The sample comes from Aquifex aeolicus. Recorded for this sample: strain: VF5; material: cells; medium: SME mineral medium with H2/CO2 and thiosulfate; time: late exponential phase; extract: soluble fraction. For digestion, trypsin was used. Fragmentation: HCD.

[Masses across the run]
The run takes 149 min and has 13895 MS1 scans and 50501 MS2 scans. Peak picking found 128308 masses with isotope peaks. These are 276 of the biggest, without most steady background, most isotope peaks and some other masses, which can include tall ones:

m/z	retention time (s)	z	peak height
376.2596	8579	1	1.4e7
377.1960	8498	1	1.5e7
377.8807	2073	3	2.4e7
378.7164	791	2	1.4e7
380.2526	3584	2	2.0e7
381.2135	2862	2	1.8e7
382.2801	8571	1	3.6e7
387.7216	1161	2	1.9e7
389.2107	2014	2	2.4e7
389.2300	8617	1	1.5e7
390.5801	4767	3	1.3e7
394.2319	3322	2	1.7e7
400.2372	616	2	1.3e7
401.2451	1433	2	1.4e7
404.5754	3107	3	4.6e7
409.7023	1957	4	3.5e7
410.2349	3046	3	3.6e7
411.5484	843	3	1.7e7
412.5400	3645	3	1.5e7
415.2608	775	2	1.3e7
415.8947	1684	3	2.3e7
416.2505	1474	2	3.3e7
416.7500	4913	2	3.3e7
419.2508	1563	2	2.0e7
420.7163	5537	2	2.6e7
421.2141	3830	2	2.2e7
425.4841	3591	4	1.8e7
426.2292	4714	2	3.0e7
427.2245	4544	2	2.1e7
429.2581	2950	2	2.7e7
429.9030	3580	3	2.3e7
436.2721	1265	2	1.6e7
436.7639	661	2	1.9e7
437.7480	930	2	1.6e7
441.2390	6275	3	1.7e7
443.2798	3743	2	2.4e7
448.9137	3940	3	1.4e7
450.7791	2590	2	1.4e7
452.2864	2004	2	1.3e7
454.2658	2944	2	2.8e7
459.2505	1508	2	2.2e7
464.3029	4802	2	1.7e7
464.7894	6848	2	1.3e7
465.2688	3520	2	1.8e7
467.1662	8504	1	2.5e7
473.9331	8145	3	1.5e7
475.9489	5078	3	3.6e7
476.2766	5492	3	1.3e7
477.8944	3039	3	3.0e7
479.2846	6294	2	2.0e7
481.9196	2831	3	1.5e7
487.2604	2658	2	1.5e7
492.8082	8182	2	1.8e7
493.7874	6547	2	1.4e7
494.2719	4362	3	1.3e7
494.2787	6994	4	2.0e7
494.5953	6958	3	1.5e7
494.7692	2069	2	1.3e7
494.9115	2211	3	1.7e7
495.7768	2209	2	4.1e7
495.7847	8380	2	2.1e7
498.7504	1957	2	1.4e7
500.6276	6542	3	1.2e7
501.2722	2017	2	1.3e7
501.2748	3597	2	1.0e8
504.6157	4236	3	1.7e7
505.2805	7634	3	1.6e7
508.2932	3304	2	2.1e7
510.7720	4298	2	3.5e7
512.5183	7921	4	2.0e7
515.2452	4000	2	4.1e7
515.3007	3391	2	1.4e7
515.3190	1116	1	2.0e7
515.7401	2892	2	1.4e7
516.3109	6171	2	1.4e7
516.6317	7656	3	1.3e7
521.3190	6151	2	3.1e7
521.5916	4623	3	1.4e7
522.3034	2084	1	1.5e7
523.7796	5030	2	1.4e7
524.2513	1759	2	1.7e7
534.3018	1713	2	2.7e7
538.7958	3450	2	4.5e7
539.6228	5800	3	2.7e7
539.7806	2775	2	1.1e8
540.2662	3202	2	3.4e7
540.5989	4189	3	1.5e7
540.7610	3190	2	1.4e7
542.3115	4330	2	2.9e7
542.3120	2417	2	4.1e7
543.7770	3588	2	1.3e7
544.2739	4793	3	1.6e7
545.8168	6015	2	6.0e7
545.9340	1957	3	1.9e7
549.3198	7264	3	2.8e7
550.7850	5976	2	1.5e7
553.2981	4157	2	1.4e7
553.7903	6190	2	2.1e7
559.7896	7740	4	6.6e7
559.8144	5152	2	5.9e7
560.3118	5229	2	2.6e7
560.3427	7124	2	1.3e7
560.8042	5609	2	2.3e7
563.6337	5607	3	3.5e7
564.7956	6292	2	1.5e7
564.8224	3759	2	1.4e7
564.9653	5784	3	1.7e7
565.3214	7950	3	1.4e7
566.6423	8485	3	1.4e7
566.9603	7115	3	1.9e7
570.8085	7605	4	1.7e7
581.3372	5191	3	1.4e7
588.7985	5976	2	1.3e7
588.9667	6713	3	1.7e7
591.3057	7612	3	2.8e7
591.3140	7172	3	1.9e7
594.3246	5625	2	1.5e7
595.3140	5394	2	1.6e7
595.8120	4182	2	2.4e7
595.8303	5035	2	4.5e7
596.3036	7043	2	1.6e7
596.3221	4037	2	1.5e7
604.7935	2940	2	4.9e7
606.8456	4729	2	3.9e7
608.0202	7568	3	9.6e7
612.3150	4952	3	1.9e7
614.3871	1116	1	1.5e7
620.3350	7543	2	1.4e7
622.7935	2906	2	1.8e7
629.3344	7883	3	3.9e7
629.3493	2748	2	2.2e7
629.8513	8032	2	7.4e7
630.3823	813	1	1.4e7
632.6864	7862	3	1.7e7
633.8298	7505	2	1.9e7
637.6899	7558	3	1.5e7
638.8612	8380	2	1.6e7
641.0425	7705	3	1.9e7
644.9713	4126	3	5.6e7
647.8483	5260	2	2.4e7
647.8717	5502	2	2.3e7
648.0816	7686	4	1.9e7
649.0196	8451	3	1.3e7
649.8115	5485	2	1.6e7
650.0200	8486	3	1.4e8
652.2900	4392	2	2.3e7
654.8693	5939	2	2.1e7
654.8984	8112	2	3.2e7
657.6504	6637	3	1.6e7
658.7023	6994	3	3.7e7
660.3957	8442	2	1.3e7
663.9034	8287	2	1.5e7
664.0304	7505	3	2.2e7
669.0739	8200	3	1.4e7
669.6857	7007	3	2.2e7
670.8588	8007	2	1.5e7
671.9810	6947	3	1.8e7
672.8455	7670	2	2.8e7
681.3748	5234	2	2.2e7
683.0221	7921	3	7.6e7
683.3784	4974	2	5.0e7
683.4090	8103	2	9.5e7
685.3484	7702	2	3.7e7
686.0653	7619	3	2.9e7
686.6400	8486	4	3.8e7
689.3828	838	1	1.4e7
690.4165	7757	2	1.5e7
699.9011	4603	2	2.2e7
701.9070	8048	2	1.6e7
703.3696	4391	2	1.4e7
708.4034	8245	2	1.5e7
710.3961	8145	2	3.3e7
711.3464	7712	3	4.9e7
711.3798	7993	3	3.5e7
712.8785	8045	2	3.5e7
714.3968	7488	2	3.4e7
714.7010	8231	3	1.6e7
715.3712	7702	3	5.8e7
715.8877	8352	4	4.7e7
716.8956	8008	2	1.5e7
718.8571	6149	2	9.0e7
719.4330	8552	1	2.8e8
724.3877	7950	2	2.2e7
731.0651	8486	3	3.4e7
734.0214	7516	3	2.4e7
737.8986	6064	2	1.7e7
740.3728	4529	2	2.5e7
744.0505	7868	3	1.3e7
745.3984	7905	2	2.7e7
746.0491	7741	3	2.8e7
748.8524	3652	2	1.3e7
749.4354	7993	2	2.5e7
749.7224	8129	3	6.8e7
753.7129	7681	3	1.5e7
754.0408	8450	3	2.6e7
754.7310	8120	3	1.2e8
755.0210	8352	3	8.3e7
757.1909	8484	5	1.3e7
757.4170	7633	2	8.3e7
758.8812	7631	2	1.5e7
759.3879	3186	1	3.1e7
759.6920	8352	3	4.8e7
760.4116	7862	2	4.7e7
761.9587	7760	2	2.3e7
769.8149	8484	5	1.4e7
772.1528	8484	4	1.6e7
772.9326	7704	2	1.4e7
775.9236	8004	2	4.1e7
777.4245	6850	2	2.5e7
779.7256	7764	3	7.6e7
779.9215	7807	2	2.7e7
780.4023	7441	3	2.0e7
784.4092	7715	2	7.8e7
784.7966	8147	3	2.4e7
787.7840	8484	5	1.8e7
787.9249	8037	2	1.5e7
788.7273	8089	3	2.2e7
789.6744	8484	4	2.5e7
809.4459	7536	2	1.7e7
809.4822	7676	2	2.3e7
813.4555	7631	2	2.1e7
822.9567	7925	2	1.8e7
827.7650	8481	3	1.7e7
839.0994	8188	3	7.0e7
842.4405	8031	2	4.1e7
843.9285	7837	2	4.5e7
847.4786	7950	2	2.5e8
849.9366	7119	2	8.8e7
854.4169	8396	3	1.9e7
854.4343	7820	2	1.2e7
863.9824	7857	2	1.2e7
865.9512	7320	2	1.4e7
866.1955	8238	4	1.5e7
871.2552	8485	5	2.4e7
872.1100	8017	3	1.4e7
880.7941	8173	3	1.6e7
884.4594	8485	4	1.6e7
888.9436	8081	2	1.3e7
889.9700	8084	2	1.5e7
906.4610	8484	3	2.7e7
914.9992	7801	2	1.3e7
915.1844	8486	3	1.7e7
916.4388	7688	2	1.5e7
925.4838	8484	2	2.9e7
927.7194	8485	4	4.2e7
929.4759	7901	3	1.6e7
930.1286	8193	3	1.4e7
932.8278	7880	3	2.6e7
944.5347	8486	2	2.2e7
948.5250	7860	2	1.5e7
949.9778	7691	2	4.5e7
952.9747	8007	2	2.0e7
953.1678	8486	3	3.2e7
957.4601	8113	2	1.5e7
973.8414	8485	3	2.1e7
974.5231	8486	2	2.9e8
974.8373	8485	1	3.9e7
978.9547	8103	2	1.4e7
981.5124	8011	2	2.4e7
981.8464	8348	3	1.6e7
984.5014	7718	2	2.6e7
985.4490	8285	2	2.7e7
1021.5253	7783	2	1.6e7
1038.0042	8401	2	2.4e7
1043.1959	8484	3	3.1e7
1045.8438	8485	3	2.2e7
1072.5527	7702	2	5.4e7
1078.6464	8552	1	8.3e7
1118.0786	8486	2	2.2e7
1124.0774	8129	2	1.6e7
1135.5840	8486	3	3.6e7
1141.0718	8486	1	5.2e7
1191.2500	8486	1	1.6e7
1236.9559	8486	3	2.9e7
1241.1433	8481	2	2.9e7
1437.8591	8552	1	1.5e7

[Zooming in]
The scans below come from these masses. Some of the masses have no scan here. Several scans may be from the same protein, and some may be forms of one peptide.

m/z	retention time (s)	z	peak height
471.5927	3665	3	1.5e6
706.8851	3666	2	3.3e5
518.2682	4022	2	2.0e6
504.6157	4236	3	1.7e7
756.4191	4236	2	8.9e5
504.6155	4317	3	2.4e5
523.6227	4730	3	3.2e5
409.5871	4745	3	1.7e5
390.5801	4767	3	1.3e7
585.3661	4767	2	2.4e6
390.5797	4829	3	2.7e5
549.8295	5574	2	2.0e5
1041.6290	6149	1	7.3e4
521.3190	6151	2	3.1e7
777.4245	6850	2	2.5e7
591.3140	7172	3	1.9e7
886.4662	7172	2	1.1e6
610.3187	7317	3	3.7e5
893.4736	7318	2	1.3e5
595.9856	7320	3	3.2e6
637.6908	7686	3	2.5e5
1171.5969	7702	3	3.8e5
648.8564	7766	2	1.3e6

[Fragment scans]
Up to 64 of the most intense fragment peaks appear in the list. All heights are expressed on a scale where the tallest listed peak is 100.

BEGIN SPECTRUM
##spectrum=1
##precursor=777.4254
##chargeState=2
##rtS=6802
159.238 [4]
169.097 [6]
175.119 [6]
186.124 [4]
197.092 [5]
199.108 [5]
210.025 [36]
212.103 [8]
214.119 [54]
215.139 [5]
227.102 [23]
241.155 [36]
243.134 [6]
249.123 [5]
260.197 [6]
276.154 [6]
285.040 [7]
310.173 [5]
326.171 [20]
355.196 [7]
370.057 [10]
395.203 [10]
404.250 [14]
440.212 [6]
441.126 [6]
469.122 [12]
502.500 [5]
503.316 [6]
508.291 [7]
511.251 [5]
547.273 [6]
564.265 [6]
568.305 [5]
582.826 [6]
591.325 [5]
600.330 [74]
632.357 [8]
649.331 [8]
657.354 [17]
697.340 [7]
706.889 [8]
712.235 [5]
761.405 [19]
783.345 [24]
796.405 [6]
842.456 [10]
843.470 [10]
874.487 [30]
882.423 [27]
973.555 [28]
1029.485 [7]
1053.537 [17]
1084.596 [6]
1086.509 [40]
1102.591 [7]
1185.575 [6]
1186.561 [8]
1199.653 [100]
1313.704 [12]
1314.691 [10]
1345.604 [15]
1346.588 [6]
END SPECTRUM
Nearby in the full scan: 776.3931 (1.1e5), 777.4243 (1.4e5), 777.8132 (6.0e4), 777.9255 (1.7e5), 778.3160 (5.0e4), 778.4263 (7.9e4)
Peak assignments: int(VN-CO) at 186.124 | int(PE-CO) at 199.108 | int(NP) at 212.103 | int(VN) at 214.119 | int(IE-CO) at 215.139 | int(PE) at 227.102 | b2+ at 241.155 | int(IE) at 243.134 | y2+ at 276.154 | int(PEV) at 326.171 | b3+ at 355.196 | y3+ at 404.250 | int(VNPE) at 440.212 | y4+ at 503.316 | b5-NH3+ at 564.265 | y10-H2O++ at 591.325 | y10++ at 600.330 | y5+ at 632.357 | y11++ at 657.354 | int(PEVIEE) at 697.340 | y12++ at 706.889 | y6+ at 761.405 | y7+ at 874.487 | y8+ at 973.555 | y9-H2O+ at 1084.596 | y9+ at 1102.591 | y10+ at 1199.653 | y11+ at 1313.704
ID: (+42.01)-VVNPEVIEEVKEK
Reliability: 99%

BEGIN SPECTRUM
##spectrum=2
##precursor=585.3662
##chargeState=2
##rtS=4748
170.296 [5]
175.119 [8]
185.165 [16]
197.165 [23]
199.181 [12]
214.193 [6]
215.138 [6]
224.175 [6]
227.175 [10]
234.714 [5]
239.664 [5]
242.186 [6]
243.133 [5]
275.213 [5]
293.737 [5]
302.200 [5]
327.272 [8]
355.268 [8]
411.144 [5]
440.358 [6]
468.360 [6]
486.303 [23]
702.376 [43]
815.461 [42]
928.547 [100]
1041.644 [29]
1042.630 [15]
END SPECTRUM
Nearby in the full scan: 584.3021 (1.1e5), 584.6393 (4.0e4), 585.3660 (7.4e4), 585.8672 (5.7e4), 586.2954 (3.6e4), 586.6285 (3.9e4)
Peak assignments: y1+ at 175.119 | int(IL-CO) at 199.181 | a2+ at 214.193 | int(IT) at 215.138 | b2-H2O+ at 224.175 | int(IL) at 227.175 | b2+ at 242.186 | a3+ at 327.272 | b3+ at 355.268 | a4+ at 440.358 | b4+ at 468.360 | y4+ at 486.303 | y6+ at 702.376 | y7+ at 815.461 | y8+ at 928.547 | y9+ at 1041.644
ID: KILITDLTPR
Reliability: 99%

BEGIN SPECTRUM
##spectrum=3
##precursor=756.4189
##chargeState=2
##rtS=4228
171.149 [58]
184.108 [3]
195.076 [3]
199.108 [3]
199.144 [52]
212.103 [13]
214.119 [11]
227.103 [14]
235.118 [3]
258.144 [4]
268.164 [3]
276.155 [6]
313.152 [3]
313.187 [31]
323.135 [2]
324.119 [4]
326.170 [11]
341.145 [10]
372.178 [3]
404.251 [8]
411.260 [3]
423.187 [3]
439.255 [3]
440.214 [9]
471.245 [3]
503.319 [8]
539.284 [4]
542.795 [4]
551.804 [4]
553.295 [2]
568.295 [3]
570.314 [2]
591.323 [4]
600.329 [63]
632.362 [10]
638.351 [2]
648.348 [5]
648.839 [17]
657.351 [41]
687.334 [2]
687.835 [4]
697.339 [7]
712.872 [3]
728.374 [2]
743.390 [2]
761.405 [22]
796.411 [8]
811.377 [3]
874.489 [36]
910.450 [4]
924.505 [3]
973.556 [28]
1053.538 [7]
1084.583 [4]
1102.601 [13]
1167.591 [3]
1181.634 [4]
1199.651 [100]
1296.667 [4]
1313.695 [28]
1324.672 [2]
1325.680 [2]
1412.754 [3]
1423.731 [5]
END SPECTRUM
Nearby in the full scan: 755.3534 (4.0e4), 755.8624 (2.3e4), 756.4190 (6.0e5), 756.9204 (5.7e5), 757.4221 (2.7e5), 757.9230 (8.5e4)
Compared with scan 1, this peptide measures about 42.01 Da lighter. Shared peaks include scan 1's y6+, y7+, y8+, y9+, y10+, y10++, y11+ and y11++. Moved by the same mass: that scan's b2+ to 199.144, b3+ to 313.187.
Peak assignments: a2+ at 171.149 | int(NP-CO) at 184.108 | int(PE-CO) at 199.108 | b2+ at 199.144 | int(NP) at 212.103 | int(VN) at 214.119 | int(PE) at 227.103 | y2-H2O+ at 258.144 | y2+ at 276.155 | b3+ at 313.187 | int(NPE-H2O) at 323.135 | int(PEV) at 326.170 | int(NPE) at 341.145 | int(IEE) at 372.178 | y3+ at 404.251 | int(PEVI) at 439.255 | int(VNPE) at 440.214 | int(EVIE) at 471.245 | y4+ at 503.319 | b5+ at 539.284 | y9-H2O++ at 542.795 | y9++ at 551.804 | int(PEVIE) at 568.295 | y10-H2O++ at 591.323 | y10++ at 600.329 | y5+ at 632.362 | b6+ at 638.351 | y11-H2O++ at 648.348 | y11-NH3++ at 648.839 | y11++ at 657.351 | int(PEVIEE) at 697.339 | y6-H2O+ at 743.390 | y6+ at 761.405 | y7+ at 874.489 | y8+ at 973.556 | y9-H2O+ at 1084.583 | y9+ at 1102.601 | y10-H2O+ at 1181.634 | y10+ at 1199.651 | y11-NH3+ at 1296.667 | y11+ at 1313.695 | y12+ at 1412.754
ID: VVNPEVIEEVKEK
Reliability: 99%

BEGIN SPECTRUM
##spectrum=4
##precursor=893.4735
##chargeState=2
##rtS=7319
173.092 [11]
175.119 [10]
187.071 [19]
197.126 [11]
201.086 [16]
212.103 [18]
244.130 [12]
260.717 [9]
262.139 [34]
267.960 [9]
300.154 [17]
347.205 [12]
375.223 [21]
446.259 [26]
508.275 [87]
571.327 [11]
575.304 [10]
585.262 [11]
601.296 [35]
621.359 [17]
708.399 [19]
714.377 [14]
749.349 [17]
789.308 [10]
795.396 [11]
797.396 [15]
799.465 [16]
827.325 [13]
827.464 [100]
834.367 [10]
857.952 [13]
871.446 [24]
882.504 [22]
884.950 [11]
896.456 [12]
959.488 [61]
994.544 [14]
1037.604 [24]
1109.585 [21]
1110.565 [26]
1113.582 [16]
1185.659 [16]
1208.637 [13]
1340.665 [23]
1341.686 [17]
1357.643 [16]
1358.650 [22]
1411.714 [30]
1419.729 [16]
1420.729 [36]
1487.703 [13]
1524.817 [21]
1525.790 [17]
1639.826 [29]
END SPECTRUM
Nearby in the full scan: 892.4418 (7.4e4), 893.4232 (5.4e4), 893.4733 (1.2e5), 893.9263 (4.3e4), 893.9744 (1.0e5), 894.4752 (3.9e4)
Peak assignments: int(EA-CO) at 173.092 | int(EA) at 201.086 | y2-H2O+ at 244.130 | y2+ at 262.139 | int(ALD) at 300.154 | y3+ at 375.223 | y4+ at 446.259 | y5+ at 575.304 | b5+ at 601.296 | b6+ at 714.377 | y6+ at 749.349 | a7+ at 799.465 | b7+ at 827.464 | p-NH3++ at 884.950 | y8+ at 959.488 | b9+ at 1037.604 | y10+ at 1185.659 | b11+ at 1340.665 | b12+ at 1411.714 | b13+ at 1524.817 | b14+ at 1639.826
ID: VRTEDLLPLC(+71.04)EALDK
Reliability: 90%

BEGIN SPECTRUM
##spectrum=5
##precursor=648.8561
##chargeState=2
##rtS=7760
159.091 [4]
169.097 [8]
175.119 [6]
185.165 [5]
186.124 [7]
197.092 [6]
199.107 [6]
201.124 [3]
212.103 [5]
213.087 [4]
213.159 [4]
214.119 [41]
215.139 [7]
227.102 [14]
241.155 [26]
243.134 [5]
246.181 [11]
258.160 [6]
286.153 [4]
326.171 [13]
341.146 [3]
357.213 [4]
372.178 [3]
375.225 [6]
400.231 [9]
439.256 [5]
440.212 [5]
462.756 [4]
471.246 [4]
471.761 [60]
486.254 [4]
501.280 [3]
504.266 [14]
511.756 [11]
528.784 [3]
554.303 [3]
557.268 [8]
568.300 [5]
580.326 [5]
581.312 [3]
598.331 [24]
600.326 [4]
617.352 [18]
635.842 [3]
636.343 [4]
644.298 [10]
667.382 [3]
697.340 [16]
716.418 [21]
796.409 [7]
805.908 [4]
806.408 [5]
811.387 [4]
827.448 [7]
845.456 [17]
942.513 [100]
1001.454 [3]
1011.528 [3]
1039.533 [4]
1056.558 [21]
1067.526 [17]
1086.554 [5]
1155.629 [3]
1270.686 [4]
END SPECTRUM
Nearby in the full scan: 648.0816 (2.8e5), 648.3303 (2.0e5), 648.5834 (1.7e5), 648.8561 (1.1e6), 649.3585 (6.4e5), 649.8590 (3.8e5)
Relative to scan 1, this peptide measures about 257.14 Da lighter. The peaks in common include scan 1's b2+. Shifted by that mass: scan 1's y4+ to 246.181 (y2+ here), y5+ to 375.225 (y3+ here), y6+ to 504.266 (y4+ here), y7+ to 617.352 (y5+ here), y8+ to 716.418 (y6+ here).
Peak assignments: int(VN-CO) at 186.124 | int(PE-CO) at 199.107 | int(NP) at 212.103 | a2+ at 213.159 | int(VN) at 214.119 | int(IE-CO) at 215.139 | int(PE) at 227.102 | b2+ at 241.155 | int(IE) at 243.134 | y2+ at 246.181 | int(PEV) at 326.171 | int(NPE) at 341.146 | y3-H2O+ at 357.213 | int(IEE) at 372.178 | y3+ at 375.225 | int(PEVI) at 439.256 | int(VNPE) at 440.212 | y8-H2O++ at 462.756 | int(EVIE) at 471.246 | y8++ at 471.761 | y4-H2O+ at 486.254 | y4+ at 504.266 | y9++ at 528.784 | int(PEVIE) at 568.300 | y5-NH3+ at 600.326 | y5+ at 617.352 | int(PEVIEE) at 697.340 | y6+ at 716.418 | y7-H2O+ at 827.448 | y7+ at 845.456 | y8+ at 942.513 | y9-NH3+ at 1039.533 | y9+ at 1056.558 | y10+ at 1155.629
ID: (+42.01)-VVNPEVIEEVK
Reliability: 99%

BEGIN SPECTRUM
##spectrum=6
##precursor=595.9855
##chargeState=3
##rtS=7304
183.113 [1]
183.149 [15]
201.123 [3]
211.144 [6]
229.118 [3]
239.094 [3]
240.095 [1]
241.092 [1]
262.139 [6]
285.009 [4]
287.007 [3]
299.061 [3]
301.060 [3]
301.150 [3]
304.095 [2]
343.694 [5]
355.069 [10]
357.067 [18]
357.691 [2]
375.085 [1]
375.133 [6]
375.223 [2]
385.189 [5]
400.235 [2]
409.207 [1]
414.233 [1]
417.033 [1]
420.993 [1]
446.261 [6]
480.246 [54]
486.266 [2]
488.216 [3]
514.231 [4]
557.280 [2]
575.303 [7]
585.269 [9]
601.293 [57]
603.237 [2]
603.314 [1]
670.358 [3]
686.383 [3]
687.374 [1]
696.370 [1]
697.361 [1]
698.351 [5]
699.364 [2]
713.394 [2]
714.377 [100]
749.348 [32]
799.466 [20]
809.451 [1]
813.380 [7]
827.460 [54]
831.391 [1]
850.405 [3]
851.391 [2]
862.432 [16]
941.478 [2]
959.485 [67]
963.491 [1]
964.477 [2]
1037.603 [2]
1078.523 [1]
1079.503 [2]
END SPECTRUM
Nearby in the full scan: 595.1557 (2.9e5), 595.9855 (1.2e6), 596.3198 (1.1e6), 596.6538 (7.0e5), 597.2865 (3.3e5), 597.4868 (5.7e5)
Same neutral mass as scan 4, in a different charge state and at about the same time. Shared peaks include that scan's b7+, b9+, y2+, y3+, y4+, y5+, y6+ and y8+.
Peak assignments: int(LP-CO) at 183.149 | int(DL-CO) at 201.123 | int(LP) at 211.144 | int(DL) at 229.118 | y2+ at 262.139 | b5++ at 301.150 | int(C(+71.04)E) at 304.095 | b6++ at 357.691 | int(C(+71.04)EA) at 375.133 | y3+ at 375.223 | int(PLC(+71.04)) at 385.189 | b7++ at 414.233 | y4+ at 446.261 | y8++ at 480.246 | b4+ at 486.266 | int(LC(+71.04)EA) at 488.216 | int(PLC(+71.04)E) at 514.231 | y5+ at 575.303 | int(PLC(+71.04)EA) at 585.269 | b5+ at 601.293 | a6+ at 686.383 | b6-H2O+ at 696.370 | int(PLC(+71.04)EAL) at 698.351 | b6+ at 714.377 | y6+ at 749.348 | a7+ at 799.466 | b7-H2O+ at 809.451 | b7+ at 827.460 | y7+ at 862.432 | y8-H2O+ at 941.478 | y8+ at 959.485 | b9+ at 1037.603
ID: VRTEDLLPLC(+71.04)EALDK
Reliability: 90%

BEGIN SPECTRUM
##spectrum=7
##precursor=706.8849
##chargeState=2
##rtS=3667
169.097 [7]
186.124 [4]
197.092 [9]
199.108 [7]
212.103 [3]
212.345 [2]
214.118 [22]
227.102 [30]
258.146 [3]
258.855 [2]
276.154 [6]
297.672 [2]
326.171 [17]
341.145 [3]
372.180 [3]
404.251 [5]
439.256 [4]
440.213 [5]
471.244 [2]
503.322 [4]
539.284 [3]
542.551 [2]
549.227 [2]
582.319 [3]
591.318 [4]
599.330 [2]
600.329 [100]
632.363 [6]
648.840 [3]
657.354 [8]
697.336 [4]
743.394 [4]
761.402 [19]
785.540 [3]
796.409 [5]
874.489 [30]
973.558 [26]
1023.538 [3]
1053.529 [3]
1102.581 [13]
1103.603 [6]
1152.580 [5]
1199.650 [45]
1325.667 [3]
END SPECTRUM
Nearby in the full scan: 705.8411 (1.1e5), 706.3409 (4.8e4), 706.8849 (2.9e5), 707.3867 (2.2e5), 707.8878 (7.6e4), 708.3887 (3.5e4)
Relative to scan 3, the neutral mass is about 99.07 Da lighter. The peaks in common include scan 3's y5+, y6+, y7+, y8+, y9+, y10+, y10++ and y11++. Moved by the same mass: scan 3's b3+ to 214.118 (b2+ here), b5+ to 440.213 (b4+ here), b6+ to 539.284 (b5+ here).
Peak assignments: a2+ at 186.124 | b2-NH3+ at 197.092 | int(PE-CO) at 199.108 | int(NP) at 212.103 | b2+ at 214.118 | int(PE) at 227.102 | y2-H2O+ at 258.146 | y2+ at 276.154 | int(PEV) at 326.171 | int(NPE) at 341.145 | int(IEE) at 372.180 | y3+ at 404.251 | int(PEVI) at 439.256 | b4+ at 440.213 | int(EVIE) at 471.244 | y4+ at 503.322 | b5+ at 539.284 | y10-H2O++ at 591.318 | y10++ at 600.329 | y5+ at 632.363 | y11-NH3++ at 648.840 | y11++ at 657.354 | int(PEVIEE) at 697.336 | y6-H2O+ at 743.394 | y6+ at 761.402 | y7+ at 874.489 | y8+ at 973.558 | y9+ at 1102.581 | y10+ at 1199.650
ID: VNPEVIEEVKEK
Reliability: 99%

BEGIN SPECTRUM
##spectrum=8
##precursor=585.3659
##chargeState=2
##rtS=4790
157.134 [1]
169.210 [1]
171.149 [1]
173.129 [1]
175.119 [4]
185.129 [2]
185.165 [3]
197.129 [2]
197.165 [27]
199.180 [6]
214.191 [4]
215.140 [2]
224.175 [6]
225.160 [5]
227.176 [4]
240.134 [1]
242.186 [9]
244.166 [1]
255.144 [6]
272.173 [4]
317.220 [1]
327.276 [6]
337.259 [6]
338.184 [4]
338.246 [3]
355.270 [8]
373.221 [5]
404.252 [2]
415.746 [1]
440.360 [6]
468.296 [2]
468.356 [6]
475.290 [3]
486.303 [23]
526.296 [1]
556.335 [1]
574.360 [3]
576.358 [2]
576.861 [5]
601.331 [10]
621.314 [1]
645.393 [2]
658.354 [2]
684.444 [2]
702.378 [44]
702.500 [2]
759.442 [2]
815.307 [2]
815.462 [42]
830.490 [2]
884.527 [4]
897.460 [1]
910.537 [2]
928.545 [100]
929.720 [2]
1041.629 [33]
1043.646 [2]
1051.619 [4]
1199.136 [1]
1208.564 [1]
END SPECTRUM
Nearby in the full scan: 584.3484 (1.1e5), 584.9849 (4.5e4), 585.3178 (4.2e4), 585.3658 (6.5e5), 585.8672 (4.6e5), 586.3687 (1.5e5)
The same precursor as scan 2. Recurring here: scan 2's b3+, b4+, y1+, y4+, y6+, y7+, y8+ and y9+.
Peak assignments: y1+ at 175.119 | int(IT-H2O) at 197.129 | int(IL-CO) at 199.180 | a2+ at 214.191 | int(IT) at 215.140 | b2-H2O+ at 224.175 | b2-NH3+ at 225.160 | int(IL) at 227.176 | b2+ at 242.186 | y2-NH3+ at 255.144 | y2+ at 272.173 | a3+ at 327.276 | b3-H2O+ at 337.259 | b3-NH3+ at 338.246 | b3+ at 355.270 | y3+ at 373.221 | a4+ at 440.360 | y4-H2O+ at 468.296 | b4+ at 468.356 | y4+ at 486.303 | p-H2O++ at 576.358 | y5+ at 601.331 | y6+ at 702.378 | y7+ at 815.462 | y8-H2O+ at 910.537 | y8+ at 928.545 | y9+ at 1041.629
ID: KILITDLTPR
Reliability: 99%

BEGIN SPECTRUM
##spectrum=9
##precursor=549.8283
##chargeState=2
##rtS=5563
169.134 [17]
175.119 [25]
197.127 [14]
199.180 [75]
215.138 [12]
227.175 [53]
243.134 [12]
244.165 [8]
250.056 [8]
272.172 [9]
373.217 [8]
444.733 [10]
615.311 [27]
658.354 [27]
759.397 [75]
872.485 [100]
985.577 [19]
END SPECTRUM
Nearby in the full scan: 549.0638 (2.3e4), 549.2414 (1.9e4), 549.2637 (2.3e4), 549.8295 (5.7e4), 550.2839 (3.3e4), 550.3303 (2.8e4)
Against scan 8, the neutral mass is about 71.08 Da lighter. Recurring here: scan 8's y1+, y2+ and y3+.
Peak assignments: y1+ at 175.119 | int(IT-H2O) at 197.127 | a2+ at 199.180 | int(IT) at 215.138 | b2+ at 227.175 | y2+ at 272.172 | y3+ at 373.217 | y5+ at 658.354 | y6+ at 759.397 | y7+ at 872.485 | y8+ at 985.577
ID: ILITD(+57.02)LTPR
Reliability: 75%
Also possible: something else, 25%

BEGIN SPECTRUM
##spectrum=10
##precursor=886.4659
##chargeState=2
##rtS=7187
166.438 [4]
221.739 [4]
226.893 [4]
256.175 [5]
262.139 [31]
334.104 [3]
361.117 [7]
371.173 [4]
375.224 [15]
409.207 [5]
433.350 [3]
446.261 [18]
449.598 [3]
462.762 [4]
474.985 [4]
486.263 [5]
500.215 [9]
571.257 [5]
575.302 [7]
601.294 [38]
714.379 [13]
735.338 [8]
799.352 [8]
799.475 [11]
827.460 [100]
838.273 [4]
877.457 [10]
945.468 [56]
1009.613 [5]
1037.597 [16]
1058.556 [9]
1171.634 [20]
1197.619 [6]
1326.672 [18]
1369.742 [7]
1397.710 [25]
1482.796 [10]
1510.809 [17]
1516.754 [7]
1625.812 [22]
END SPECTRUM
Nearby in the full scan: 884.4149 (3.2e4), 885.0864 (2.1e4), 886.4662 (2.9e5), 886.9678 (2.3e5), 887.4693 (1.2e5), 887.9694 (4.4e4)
Compared with scan 4, the neutral mass is about 14.02 Da lighter. The peaks in common include that scan's b5+, b6+, b7+, b9+, y2+, y3+, y4+ and y5+. Shifted by that mass: that scan's b11+ to 1326.672, b12+ to 1397.710, b13+ to 1510.809, b14+ to 1625.812, y6+ to 735.338.
Peak assignments: b2+ at 256.175 | y2+ at 262.139 | int(C(+57.02)EA) at 361.117 | int(PLC(+57.02)) at 371.173 | y3+ at 375.224 | y4+ at 446.261 | b8++ at 462.762 | b4+ at 486.263 | int(PLC(+57.02)E) at 500.215 | int(PLC(+57.02)EA) at 571.257 | y5+ at 575.302 | b5+ at 601.294 | b6+ at 714.379 | y6+ at 735.338 | b7+ at 827.460 | p-H2O++ at 877.457 | y8+ at 945.468 | b9+ at 1037.597 | y9+ at 1058.556 | y10+ at 1171.634 | b10+ at 1197.619 | b11+ at 1326.672 | b12+ at 1397.710 | a13+ at 1482.796 | b13+ at 1510.809 | y13+ at 1516.754 | b14+ at 1625.812
ID: VRTEDLLPLC(+57.02)EALDK
Reliability: 99%

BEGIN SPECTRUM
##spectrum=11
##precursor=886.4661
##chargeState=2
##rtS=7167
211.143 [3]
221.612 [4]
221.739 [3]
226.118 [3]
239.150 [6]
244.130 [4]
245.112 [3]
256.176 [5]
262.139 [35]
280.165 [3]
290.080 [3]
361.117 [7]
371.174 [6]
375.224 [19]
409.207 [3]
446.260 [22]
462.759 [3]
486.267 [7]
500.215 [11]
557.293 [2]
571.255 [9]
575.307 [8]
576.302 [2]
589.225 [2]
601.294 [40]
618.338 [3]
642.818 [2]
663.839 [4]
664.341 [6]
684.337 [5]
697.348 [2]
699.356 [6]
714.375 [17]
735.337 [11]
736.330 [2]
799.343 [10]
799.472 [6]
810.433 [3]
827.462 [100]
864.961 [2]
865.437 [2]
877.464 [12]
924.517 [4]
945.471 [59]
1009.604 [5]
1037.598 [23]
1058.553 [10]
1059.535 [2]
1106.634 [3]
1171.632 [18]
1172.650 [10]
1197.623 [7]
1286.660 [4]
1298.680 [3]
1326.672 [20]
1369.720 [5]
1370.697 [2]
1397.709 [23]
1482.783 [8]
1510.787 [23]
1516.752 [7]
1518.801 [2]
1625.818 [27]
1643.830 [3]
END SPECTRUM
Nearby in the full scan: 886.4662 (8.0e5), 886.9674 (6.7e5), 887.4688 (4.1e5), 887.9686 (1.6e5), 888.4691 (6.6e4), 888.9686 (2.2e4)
Same precursor as scan 10 and at about the same time. Shared peaks include scan 10's y3+, y4+, y5+, y6+, y8+, y9+, y10+ and y13+.
Peak assignments: int(LP) at 211.143 | b2-NH3+ at 239.150 | y2-H2O+ at 244.130 | y2-NH3+ at 245.112 | b2+ at 256.176 | y2+ at 262.139 | int(C(+57.02)E) at 290.080 | int(C(+57.02)EA) at 361.117 | int(PLC(+57.02)) at 371.174 | y3+ at 375.224 | y4+ at 446.260 | b8++ at 462.759 | b4+ at 486.267 | int(PLC(+57.02)E) at 500.215 | y5-H2O+ at 557.293 | int(PLC(+57.02)EA) at 571.255 | y5+ at 575.307 | b5+ at 601.294 | b11++ at 663.839 | b11++ isotope at 664.341 | int(PLC(+57.02)EAL) at 684.337 | b6-NH3+ at 697.348 | b12++ at 699.356 | b6+ at 714.375 | y6+ at 735.337 | b7-NH3+ at 810.433 | b7+ at 827.462 | p-H2O++ at 877.464 | b8+ at 924.517 | y8+ at 945.471 | a9+ at 1009.604 | b9+ at 1037.598 | y9+ at 1058.553 | y10+ at 1171.632 | b10+ at 1197.623 | y11+ at 1286.660 | a11+ at 1298.680 | b11+ at 1326.672 | a12+ at 1369.720 | b12+ at 1397.709 | b13+ at 1510.787 | y13+ at 1516.752 | b14+ at 1625.818
ID: VRTEDLLPLC(+57.02)EALDK
Reliability: 99%

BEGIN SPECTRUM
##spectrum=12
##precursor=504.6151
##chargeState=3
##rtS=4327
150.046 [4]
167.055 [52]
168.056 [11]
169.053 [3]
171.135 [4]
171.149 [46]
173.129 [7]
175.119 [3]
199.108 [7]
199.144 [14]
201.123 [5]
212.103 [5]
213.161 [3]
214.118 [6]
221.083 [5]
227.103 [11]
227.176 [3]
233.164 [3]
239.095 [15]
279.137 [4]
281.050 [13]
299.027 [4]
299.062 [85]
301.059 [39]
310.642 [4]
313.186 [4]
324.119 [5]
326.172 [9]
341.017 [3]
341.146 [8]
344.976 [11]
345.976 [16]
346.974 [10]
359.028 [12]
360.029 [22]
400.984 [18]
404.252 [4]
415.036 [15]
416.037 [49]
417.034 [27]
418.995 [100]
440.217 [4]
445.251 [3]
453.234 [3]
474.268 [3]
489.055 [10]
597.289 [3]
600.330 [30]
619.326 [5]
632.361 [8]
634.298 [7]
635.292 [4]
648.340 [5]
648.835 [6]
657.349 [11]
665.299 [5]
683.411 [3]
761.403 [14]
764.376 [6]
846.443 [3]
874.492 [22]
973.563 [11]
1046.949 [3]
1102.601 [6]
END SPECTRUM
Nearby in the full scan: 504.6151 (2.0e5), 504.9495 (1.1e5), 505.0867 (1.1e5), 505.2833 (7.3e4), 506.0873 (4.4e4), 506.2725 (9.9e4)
Same neutral mass as scan 3, in a different charge state, but 2 min later. The peaks in common include scan 3's y3+, y5+, y6+, y7+, y8+, y9+, y10++ and y11++.
Peak assignments: a2+ at 171.149 | b2+ at 199.144 | b3+ at 313.186 | int(PEV) at 326.172 | int(NPE) at 341.146 | y3+ at 404.252 | int(VNPE) at 440.217 | y10++ at 600.330 | y5+ at 632.361 | y11-H2O++ at 648.340 | y11-NH3++ at 648.835 | y11++ at 657.349 | y6+ at 761.403 | y7+ at 874.492 | y8+ at 973.563 | y9+ at 1102.601
ID: VVNPEVIEEVKEK
Reliability: 99%

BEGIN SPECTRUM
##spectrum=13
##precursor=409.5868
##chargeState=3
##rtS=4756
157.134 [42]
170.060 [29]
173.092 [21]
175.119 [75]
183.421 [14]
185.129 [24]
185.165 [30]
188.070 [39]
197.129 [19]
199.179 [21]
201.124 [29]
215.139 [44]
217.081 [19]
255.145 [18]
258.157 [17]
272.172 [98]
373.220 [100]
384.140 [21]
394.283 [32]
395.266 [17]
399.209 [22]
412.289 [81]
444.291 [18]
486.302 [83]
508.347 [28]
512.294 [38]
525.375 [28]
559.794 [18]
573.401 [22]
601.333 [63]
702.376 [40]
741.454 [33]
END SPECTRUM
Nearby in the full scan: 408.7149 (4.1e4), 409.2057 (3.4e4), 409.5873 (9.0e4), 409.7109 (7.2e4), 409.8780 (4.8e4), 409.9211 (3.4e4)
Against scan 2, this peptide measures about 57.02 Da heavier. The peaks in common include scan 2's y1+, y4+ and y6+. Shifted by that mass: that scan's b3+ to 412.289, b4+ to 525.375.
Peak assignments: y1+ at 175.119 | int(IT-H2O) at 197.129 | int(IT) at 215.139 | int(TD) at 217.081 | y2-NH3+ at 255.145 | y2+ at 272.172 | y3+ at 373.220 | b3-H2O+ at 394.283 | b3-NH3+ at 395.266 | b3+ at 412.289 | y4+ at 486.302 | b4-NH3+ at 508.347 | b4+ at 525.375 | y5+ at 601.333 | y6+ at 702.376 | b6+ at 741.454
ID: (+57.02)-KILITDLTPR
Reliability: 70%
Also possible: something else, 30%

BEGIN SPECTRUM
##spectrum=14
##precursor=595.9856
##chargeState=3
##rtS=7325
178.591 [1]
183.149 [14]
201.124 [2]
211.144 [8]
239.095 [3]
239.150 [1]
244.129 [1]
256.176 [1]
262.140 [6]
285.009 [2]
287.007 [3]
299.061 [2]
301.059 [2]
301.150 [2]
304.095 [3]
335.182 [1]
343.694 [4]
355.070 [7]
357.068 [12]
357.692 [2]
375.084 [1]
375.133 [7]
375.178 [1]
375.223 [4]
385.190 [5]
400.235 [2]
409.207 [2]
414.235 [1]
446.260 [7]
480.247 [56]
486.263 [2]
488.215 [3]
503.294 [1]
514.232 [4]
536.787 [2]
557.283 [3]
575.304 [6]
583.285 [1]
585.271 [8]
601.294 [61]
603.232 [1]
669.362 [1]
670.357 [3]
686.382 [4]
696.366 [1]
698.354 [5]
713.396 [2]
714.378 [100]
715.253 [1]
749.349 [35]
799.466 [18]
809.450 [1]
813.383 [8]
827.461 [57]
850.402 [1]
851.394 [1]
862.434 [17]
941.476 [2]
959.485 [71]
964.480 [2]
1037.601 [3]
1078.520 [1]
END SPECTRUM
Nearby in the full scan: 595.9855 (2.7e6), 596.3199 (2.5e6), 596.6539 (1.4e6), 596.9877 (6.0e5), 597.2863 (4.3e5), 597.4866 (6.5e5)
The same precursor as scan 6 and at about the same time. Recurring here: scan 6's y2+, y3+, y4+, y5+, y6+, y7+, y8+ and y8++.
Peak assignments: int(LP-CO) at 183.149 | int(LP) at 211.144 | b2-NH3+ at 239.150 | y2-H2O+ at 244.129 | b2+ at 256.176 | y2+ at 262.140 | b5++ at 301.150 | int(C(+71.04)E) at 304.095 | b6++ at 357.692 | int(C(+71.04)EA) at 375.133 | y6++ at 375.178 | y3+ at 375.223 | int(PLC(+71.04)) at 385.190 | b7++ at 414.235 | y4+ at 446.260 | y8++ at 480.247 | b4+ at 486.263 | int(LC(+71.04)EA) at 488.215 | int(PLC(+71.04)E) at 514.232 | y9++ at 536.787 | y5+ at 575.304 | b5-H2O+ at 583.285 | int(PLC(+71.04)EA) at 585.271 | b5+ at 601.294 | a6+ at 686.382 | b6-H2O+ at 696.366 | int(PLC(+71.04)EAL) at 698.354 | b6+ at 714.378 | y6+ at 749.349 | a7+ at 799.466 | b7-H2O+ at 809.450 | b7+ at 827.461 | y7+ at 862.434 | y8-H2O+ at 941.476 | y8+ at 959.485 | b9+ at 1037.601
ID: VRTEDLLPLC(+71.04)EALDK
Reliability: 90%

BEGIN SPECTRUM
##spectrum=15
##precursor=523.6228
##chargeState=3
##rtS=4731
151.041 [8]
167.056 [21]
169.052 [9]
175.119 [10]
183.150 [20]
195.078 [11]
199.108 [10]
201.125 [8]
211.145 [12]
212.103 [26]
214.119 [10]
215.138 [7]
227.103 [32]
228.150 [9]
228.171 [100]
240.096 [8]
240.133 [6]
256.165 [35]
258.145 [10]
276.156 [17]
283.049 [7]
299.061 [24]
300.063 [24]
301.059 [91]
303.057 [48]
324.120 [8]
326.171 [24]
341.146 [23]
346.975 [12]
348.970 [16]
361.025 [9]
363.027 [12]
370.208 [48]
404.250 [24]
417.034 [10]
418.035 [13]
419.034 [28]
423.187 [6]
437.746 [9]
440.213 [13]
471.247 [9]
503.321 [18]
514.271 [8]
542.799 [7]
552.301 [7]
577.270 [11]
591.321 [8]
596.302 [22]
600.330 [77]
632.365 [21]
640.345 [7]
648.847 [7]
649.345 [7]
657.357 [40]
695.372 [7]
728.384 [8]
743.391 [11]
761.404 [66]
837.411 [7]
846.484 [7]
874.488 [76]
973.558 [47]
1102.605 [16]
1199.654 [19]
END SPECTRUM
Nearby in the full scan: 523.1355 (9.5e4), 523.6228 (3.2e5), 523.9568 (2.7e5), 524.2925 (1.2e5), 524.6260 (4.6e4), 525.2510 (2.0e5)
Compared with scan 12, this peptide measures about 57.02 Da heavier. Recurring here: that scan's y3+, y5+, y6+, y7+, y8+, y9+, y10++ and y11++. Shifted by that mass: scan 12's b2+ to 256.165, b3+ to 370.208.
Peak assignments: int(PE-CO) at 199.108 | int(NP) at 212.103 | int(VN) at 214.119 | int(PE) at 227.103 | a2+ at 228.171 | b2+ at 256.165 | y2-H2O+ at 258.145 | y2+ at 276.156 | int(PEV) at 326.171 | int(NPE) at 341.146 | b3+ at 370.208 | y3+ at 404.250 | y7++ at 437.746 | int(VNPE) at 440.213 | int(EVIE) at 471.247 | y4+ at 503.321 | y9-H2O++ at 542.799 | y10-H2O++ at 591.321 | b5+ at 596.302 | y10++ at 600.330 | y5+ at 632.365 | y11++ at 657.357 | b6+ at 695.372 | y6-H2O+ at 743.391 | y6+ at 761.404 | y7+ at 874.488 | y8+ at 973.558 | y9+ at 1102.605 | y10+ at 1199.654
ID: (+57.02)-VVNPEVIEEVKEK
Reliability: 70%
Also possible: something else, 30%

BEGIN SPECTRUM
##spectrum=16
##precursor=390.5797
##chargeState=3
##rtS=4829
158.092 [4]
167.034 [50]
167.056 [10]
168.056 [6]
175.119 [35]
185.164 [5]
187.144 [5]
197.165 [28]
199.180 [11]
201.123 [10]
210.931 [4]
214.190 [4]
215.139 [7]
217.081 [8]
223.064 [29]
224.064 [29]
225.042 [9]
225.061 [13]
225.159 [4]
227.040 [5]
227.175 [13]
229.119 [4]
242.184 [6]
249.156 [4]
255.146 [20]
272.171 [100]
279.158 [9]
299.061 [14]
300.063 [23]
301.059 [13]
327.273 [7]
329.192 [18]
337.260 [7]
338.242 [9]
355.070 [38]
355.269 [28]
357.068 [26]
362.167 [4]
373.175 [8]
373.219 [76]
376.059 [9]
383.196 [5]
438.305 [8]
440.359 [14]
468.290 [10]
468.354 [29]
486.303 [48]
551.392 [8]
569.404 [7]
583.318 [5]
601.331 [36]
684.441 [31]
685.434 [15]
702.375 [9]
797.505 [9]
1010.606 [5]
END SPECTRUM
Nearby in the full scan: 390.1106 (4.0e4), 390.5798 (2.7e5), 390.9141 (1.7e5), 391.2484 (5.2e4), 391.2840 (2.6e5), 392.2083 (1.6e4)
The same neutral mass as scan 8, at another charge. The peaks in common include scan 8's b3+, b4+, y1+, y2+, y3+, y4+, y5+ and y6+.
Peak assignments: y1-NH3+ at 158.092 | y1+ at 175.119 | int(IT-CO) at 187.144 | int(IL-CO) at 199.180 | int(DL-CO) at 201.123 | a2+ at 214.190 | int(IT) at 215.139 | int(TD) at 217.081 | b2-NH3+ at 225.159 | int(IL) at 227.175 | int(DL) at 229.119 | b2+ at 242.184 | y2-NH3+ at 255.146 | y2+ at 272.171 | a3+ at 327.273 | b3-H2O+ at 337.260 | b3-NH3+ at 338.242 | b3+ at 355.269 | y3+ at 373.219 | a4+ at 440.359 | y4-H2O+ at 468.290 | b4+ at 468.354 | y4+ at 486.303 | b5-H2O+ at 551.392 | b5+ at 569.404 | y5-H2O+ at 583.318 | y5+ at 601.331 | b6+ at 684.441 | y6+ at 702.375 | b7+ at 797.505
ID: KILITDLTPR
Reliability: 99%

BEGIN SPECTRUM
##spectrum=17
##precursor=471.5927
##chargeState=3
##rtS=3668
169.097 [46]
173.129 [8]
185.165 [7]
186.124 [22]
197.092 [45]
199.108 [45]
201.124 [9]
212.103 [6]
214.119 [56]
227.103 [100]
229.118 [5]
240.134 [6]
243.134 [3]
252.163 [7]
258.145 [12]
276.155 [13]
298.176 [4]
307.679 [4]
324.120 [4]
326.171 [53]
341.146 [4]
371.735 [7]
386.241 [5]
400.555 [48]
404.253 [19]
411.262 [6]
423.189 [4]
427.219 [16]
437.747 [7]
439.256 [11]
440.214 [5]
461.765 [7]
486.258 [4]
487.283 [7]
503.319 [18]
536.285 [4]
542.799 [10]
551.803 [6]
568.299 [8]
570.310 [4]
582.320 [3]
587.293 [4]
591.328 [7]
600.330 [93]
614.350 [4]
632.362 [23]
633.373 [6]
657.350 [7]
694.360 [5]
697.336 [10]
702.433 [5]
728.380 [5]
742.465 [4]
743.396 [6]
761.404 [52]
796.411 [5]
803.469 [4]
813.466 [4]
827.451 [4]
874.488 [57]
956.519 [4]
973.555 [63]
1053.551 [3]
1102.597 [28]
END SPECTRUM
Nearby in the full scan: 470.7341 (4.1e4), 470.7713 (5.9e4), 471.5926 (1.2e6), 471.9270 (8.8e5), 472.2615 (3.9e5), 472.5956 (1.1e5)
Same neutral mass as scan 7, at another charge and at about the same time. Shared peaks include that scan's y4+, y5+, y6+, y7+, y8+, y9+, y10++ and y11++.
Peak assignments: a2+ at 186.124 | b2-NH3+ at 197.092 | int(PE-CO) at 199.108 | int(EV-CO) at 201.124 | int(NP) at 212.103 | b2+ at 214.119 | int(PE) at 227.103 | int(EV) at 229.118 | int(IE) at 243.134 | y4++ at 252.163 | y2-H2O+ at 258.145 | y2+ at 276.155 | y5-H2O++ at 307.679 | int(PEV) at 326.171 | int(NPE) at 341.146 | y3-H2O+ at 386.241 | y10+++ at 400.555 | y3+ at 404.253 | b4-NH3+ at 423.189 | y7++ at 437.747 | int(PEVI) at 439.256 | b4+ at 440.214 | int(EEVK) at 486.258 | y8++ at 487.283 | y4+ at 503.319 | y9-H2O++ at 542.799 | y9++ at 551.803 | int(PEVIE) at 568.299 | y10-H2O++ at 591.328 | y10++ at 600.330 | y5-H2O+ at 614.350 | y5+ at 632.362 | y11++ at 657.350 | int(PEVIEE) at 697.336 | y6-H2O+ at 743.396 | y6+ at 761.404 | y7+ at 874.488 | y8+ at 973.555 | y9+ at 1102.597
ID: VNPEVIEEVKEK
Reliability: 99%

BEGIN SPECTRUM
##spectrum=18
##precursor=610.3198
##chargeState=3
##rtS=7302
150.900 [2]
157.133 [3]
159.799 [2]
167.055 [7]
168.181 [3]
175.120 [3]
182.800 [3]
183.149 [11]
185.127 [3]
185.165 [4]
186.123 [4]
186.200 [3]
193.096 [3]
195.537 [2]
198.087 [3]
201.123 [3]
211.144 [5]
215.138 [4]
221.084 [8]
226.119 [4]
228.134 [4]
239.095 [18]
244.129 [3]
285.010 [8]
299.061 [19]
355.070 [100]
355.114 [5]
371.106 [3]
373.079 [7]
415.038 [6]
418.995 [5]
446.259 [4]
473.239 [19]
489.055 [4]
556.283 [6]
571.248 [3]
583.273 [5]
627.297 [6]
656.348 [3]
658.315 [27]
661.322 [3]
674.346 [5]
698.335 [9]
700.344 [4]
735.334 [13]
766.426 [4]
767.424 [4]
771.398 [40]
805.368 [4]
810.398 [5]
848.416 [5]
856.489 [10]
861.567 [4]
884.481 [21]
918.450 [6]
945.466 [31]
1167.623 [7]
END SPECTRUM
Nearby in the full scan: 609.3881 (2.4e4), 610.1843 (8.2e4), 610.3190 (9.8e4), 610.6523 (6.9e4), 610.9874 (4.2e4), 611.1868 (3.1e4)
Peak assignments: y2-H2O+ at 244.129 | y4+ at 446.259 | y8++ at 473.239 | b5+ at 658.315 | y6+ at 735.334 | b6+ at 771.398 | y7+ at 848.416 | a7+ at 856.489 | b7+ at 884.481 | y8+ at 945.466
ID: (+57.02)-VRTEDLLPLC(+57.02)EALDK
Reliability: 15%
Also possible: VRTED(+57.02)LLPLC(+57.02)EALDK, 10%; VRTE(+57.02)DLLPLC(+57.02)EALDK, 10%; something else, 65%
Positional isomers that this scan does not fully resolve.

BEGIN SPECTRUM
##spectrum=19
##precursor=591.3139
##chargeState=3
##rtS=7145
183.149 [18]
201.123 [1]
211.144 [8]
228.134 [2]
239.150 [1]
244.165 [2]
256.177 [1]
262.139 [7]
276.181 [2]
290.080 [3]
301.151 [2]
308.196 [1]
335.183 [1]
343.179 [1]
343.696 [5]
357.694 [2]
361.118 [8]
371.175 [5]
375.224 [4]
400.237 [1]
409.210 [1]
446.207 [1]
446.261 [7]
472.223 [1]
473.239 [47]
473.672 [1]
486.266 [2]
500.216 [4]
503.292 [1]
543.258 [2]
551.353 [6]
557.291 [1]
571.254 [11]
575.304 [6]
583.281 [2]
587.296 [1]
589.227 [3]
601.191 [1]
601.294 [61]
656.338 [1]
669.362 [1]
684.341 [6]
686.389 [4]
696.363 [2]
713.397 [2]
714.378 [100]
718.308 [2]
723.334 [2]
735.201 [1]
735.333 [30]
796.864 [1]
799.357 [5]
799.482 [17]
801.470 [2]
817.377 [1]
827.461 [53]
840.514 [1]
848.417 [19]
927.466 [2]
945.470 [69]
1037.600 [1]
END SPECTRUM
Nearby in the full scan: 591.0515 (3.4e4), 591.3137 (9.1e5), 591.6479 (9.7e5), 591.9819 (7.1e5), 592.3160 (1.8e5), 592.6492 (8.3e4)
Same neutral mass as scan 11, in a different charge state and at about the same time. The peaks in common include scan 11's b7+, b9+, y2+, y3+, y4+, y5+, y6+ and y8+.
Peak assignments: int(LP-CO) at 183.149 | int(LP) at 211.144 | b2-NH3+ at 239.150 | b2+ at 256.177 | y2+ at 262.139 | int(C(+57.02)E) at 290.080 | b5++ at 301.151 | b6++ at 357.694 | int(C(+57.02)EA) at 361.118 | int(PLC(+57.02)) at 371.175 | y3+ at 375.224 | y4+ at 446.261 | y8++ at 473.239 | b4+ at 486.266 | int(PLC(+57.02)E) at 500.216 | y5-H2O+ at 557.291 | int(PLC(+57.02)EA) at 571.254 | y5+ at 575.304 | b5-H2O+ at 583.281 | b5+ at 601.294 | int(PLC(+57.02)EAL) at 684.341 | b6-H2O+ at 696.363 | b6+ at 714.378 | y6-NH3+ at 718.308 | y6+ at 735.333 | b7+ at 827.461 | y7+ at 848.417 | y8-H2O+ at 927.466 | y8+ at 945.470 | b9+ at 1037.600
ID: VRTEDLLPLC(+57.02)EALDK
Reliability: 99%

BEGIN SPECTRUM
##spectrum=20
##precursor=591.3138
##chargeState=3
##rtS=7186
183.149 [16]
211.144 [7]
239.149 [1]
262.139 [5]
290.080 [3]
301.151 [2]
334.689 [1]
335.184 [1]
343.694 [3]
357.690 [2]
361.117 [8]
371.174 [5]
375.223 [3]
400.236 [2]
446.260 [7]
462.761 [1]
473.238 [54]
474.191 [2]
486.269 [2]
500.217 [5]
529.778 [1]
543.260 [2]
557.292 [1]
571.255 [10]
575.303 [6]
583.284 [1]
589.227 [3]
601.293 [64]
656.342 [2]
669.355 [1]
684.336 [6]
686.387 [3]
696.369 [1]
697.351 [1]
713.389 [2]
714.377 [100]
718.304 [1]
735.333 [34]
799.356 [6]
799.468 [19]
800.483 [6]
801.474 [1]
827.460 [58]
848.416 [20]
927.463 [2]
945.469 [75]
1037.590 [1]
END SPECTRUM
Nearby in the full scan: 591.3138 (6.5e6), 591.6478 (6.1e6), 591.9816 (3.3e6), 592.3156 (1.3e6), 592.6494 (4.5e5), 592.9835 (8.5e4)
The same precursor as scan 19. Shared peaks include that scan's y2+, y3+, y4+, y5+, y6+, y7+, y8+ and y8++.
Peak assignments: int(LP-CO) at 183.149 | int(LP) at 211.144 | b2-NH3+ at 239.149 | y2+ at 262.139 | int(C(+57.02)E) at 290.080 | b5++ at 301.151 | b6++ at 357.690 | int(C(+57.02)EA) at 361.117 | int(PLC(+57.02)) at 371.174 | y3+ at 375.223 | y4+ at 446.260 | b8++ at 462.761 | y8++ at 473.238 | b4+ at 486.269 | int(PLC(+57.02)E) at 500.217 | y9++ at 529.778 | y5-H2O+ at 557.292 | int(PLC(+57.02)EA) at 571.255 | y5+ at 575.303 | b5-H2O+ at 583.284 | b5+ at 601.293 | int(PLC(+57.02)EAL) at 684.336 | b6-H2O+ at 696.369 | b6-NH3+ at 697.351 | b6+ at 714.377 | y6-NH3+ at 718.304 | y6+ at 735.333 | a7+ at 799.468 | b7+ at 827.460 | y7+ at 848.416 | y8-H2O+ at 927.463 | y8+ at 945.469 | b9+ at 1037.590
ID: VRTEDLLPLC(+57.02)EALDK
Reliability: 99%

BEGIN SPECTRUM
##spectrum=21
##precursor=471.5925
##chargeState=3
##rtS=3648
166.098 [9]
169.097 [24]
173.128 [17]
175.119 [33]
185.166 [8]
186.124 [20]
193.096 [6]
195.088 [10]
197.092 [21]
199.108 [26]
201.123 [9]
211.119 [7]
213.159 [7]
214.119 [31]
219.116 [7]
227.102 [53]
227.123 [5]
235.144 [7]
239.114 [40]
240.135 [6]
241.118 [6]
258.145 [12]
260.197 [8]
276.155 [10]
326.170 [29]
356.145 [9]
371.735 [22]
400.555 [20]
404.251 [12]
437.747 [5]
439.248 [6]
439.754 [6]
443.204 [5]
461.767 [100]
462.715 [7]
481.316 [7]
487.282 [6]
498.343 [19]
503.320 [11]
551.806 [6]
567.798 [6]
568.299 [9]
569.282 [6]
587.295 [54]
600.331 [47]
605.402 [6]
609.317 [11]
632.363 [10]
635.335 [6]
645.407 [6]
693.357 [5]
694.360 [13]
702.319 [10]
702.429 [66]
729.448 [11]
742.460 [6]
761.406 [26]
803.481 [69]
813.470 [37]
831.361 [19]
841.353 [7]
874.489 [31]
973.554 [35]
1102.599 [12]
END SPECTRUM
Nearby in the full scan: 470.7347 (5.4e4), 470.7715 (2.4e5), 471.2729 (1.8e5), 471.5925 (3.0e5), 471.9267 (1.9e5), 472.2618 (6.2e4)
The same neutral mass as scan 7, at another charge and at about the same time. Recurring here: scan 7's y3+, y4+, y5+, y6+, y7+, y8+, y9+ and y10++.
Peak assignments: a2+ at 186.124 | b2-NH3+ at 197.092 | b2+ at 214.119 | y2-H2O+ at 258.145 | y2+ at 276.155 | int(PEV) at 326.170 | y10+++ at 400.555 | y3+ at 404.251 | y7++ at 437.747 | y8++ at 487.282 | y4+ at 503.320 | y9++ at 551.806 | int(PEVIE) at 568.299 | y10++ at 600.331 | y5+ at 632.363 | b6-NH3+ at 635.335 | y6+ at 761.406 | y7+ at 874.489 | y8+ at 973.554 | y9+ at 1102.599
ID: VNPEVIEEVKEK
Reliability: 99%

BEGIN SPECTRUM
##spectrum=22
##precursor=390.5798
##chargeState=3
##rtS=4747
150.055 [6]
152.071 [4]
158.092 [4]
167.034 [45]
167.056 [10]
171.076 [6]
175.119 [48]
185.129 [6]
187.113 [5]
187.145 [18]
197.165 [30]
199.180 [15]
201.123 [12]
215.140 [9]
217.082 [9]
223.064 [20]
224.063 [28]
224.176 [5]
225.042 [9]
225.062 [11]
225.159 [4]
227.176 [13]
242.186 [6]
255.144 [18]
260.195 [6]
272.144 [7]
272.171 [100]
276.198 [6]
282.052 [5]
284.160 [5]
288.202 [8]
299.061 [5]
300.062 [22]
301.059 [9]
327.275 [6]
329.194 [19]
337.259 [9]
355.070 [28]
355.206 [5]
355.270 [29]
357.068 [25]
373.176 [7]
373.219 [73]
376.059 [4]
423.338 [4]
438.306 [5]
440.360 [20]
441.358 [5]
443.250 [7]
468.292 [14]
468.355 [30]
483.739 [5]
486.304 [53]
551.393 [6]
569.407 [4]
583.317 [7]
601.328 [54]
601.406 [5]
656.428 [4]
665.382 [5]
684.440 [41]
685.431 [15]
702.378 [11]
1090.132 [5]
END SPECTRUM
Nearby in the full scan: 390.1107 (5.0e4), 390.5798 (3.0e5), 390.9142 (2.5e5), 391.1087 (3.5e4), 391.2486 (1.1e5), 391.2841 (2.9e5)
Same neutral mass as scan 2, in a different charge state and at about the same time. Recurring here: scan 2's b2+, b3+, b4+, y1+, y4+ and y6+.
Peak assignments: y1-NH3+ at 158.092 | y1+ at 175.119 | y3++ at 187.113 | int(IT-CO) at 187.145 | int(IL-CO) at 199.180 | int(IT) at 215.140 | int(TD) at 217.082 | b2-H2O+ at 224.176 | b2-NH3+ at 225.159 | int(IL) at 227.176 | b2+ at 242.186 | y2-NH3+ at 255.144 | y2+ at 272.171 | b5-H2O++ at 276.198 | a3+ at 327.275 | b3-H2O+ at 337.259 | y3-H2O+ at 355.206 | b3+ at 355.270 | y3+ at 373.219 | a4+ at 440.360 | int(LITD) at 443.250 | y4-H2O+ at 468.292 | b4+ at 468.355 | y4+ at 486.304 | b5-H2O+ at 551.393 | b5+ at 569.407 | y5-H2O+ at 583.317 | y5+ at 601.328 | y6+ at 702.378
ID: KILITDLTPR
Reliability: 99%

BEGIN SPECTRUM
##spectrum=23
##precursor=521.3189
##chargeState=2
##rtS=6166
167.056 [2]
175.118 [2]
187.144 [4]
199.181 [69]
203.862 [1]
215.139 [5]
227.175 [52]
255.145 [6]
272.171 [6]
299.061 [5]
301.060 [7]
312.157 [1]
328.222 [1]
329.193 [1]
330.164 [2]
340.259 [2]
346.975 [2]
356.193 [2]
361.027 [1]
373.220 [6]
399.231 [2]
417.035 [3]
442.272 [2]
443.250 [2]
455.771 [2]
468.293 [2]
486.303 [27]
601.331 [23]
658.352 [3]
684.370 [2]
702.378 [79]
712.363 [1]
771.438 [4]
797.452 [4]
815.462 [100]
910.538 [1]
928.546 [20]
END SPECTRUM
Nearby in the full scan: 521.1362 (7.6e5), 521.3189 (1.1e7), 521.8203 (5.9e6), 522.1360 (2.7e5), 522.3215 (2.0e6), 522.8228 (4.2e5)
Relative to scan 8, this peptide measures about 128.09 Da lighter. Shared peaks include scan 8's y1+, y2+, y3+, y4+, y5+, y6+, y7+ and y8+. Shifted by that mass: that scan's b3+ to 227.175 (b2+ here), b4+ to 340.259 (b3+ here).
Peak assignments: y1+ at 175.118 | int(IT-CO) at 187.144 | a2+ at 199.181 | int(IT) at 215.139 | b2+ at 227.175 | y2-NH3+ at 255.145 | y2+ at 272.171 | int(ITD-H2O) at 312.157 | int(LIT) at 328.222 | int(ITD) at 330.164 | b3+ at 340.259 | y3-NH3+ at 356.193 | y3+ at 373.220 | y7-H2O++ at 399.231 | int(LITD) at 443.250 | y8-H2O++ at 455.771 | y4-H2O+ at 468.293 | y4+ at 486.303 | y5+ at 601.331 | y6-H2O+ at 684.370 | y6+ at 702.378 | y7-H2O+ at 797.452 | y7+ at 815.462 | y8-H2O+ at 910.538 | y8+ at 928.546
ID: ILITDLTPR
Reliability: 99%

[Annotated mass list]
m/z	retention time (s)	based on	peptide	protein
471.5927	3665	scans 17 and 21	VNPEVIEEVKEK	pycA
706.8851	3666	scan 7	VNPEVIEEVKEK	pycA
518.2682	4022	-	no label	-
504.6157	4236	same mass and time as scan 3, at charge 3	VVNPEVIEEVKEK	pycA
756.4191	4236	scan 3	VVNPEVIEEVKEK	pycA
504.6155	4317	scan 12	VVNPEVIEEVKEK	pycA
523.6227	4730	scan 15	(+57.02)-VVNPEVIEEVKEK (uncertain)	pycA, if the peptide is right
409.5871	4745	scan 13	(+57.02)-KILITDLTPR (uncertain)	pycA, if the peptide is right
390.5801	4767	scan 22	KILITDLTPR	pycA
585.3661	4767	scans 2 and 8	KILITDLTPR	pycA
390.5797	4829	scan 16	KILITDLTPR	pycA
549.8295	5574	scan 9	ILITD(+57.02)LTPR (uncertain)	pycA, if the peptide is right
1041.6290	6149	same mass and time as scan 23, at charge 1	ILITDLTPR	pycA
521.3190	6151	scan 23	ILITDLTPR	pycA
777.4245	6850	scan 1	(+42.01)-VVNPEVIEEVKEK	pycA
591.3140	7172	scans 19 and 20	VRTEDLLPLC(+57.02)EALDK	pycA
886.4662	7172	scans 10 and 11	VRTEDLLPLC(+57.02)EALDK	pycA
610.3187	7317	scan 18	(+57.02)-VRTEDLLPLC(+57.02)EALDK (only a guess)	pycA, if the peptide is right
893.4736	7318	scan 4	VRTEDLLPLC(+71.04)EALDK	pycA
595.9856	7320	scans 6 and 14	VRTEDLLPLC(+71.04)EALDK	pycA
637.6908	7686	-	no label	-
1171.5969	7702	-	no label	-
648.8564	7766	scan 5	(+42.01)-VVNPEVIEEVK	pycA

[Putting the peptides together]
- Scans 1, 2, 3, 4, 5, 6, 7, 8, 10, 11, 12, 14, 16, 17, 19, 20, 21, 22 and 23: 6 peptides of Pyruvate carboxylase c-terminal domain (pycA, O67484). These scans cover residues 2-14, 26-35 and 46-60 of its 655 residues. Scans 9, 13, 15 and 18 may belong here too.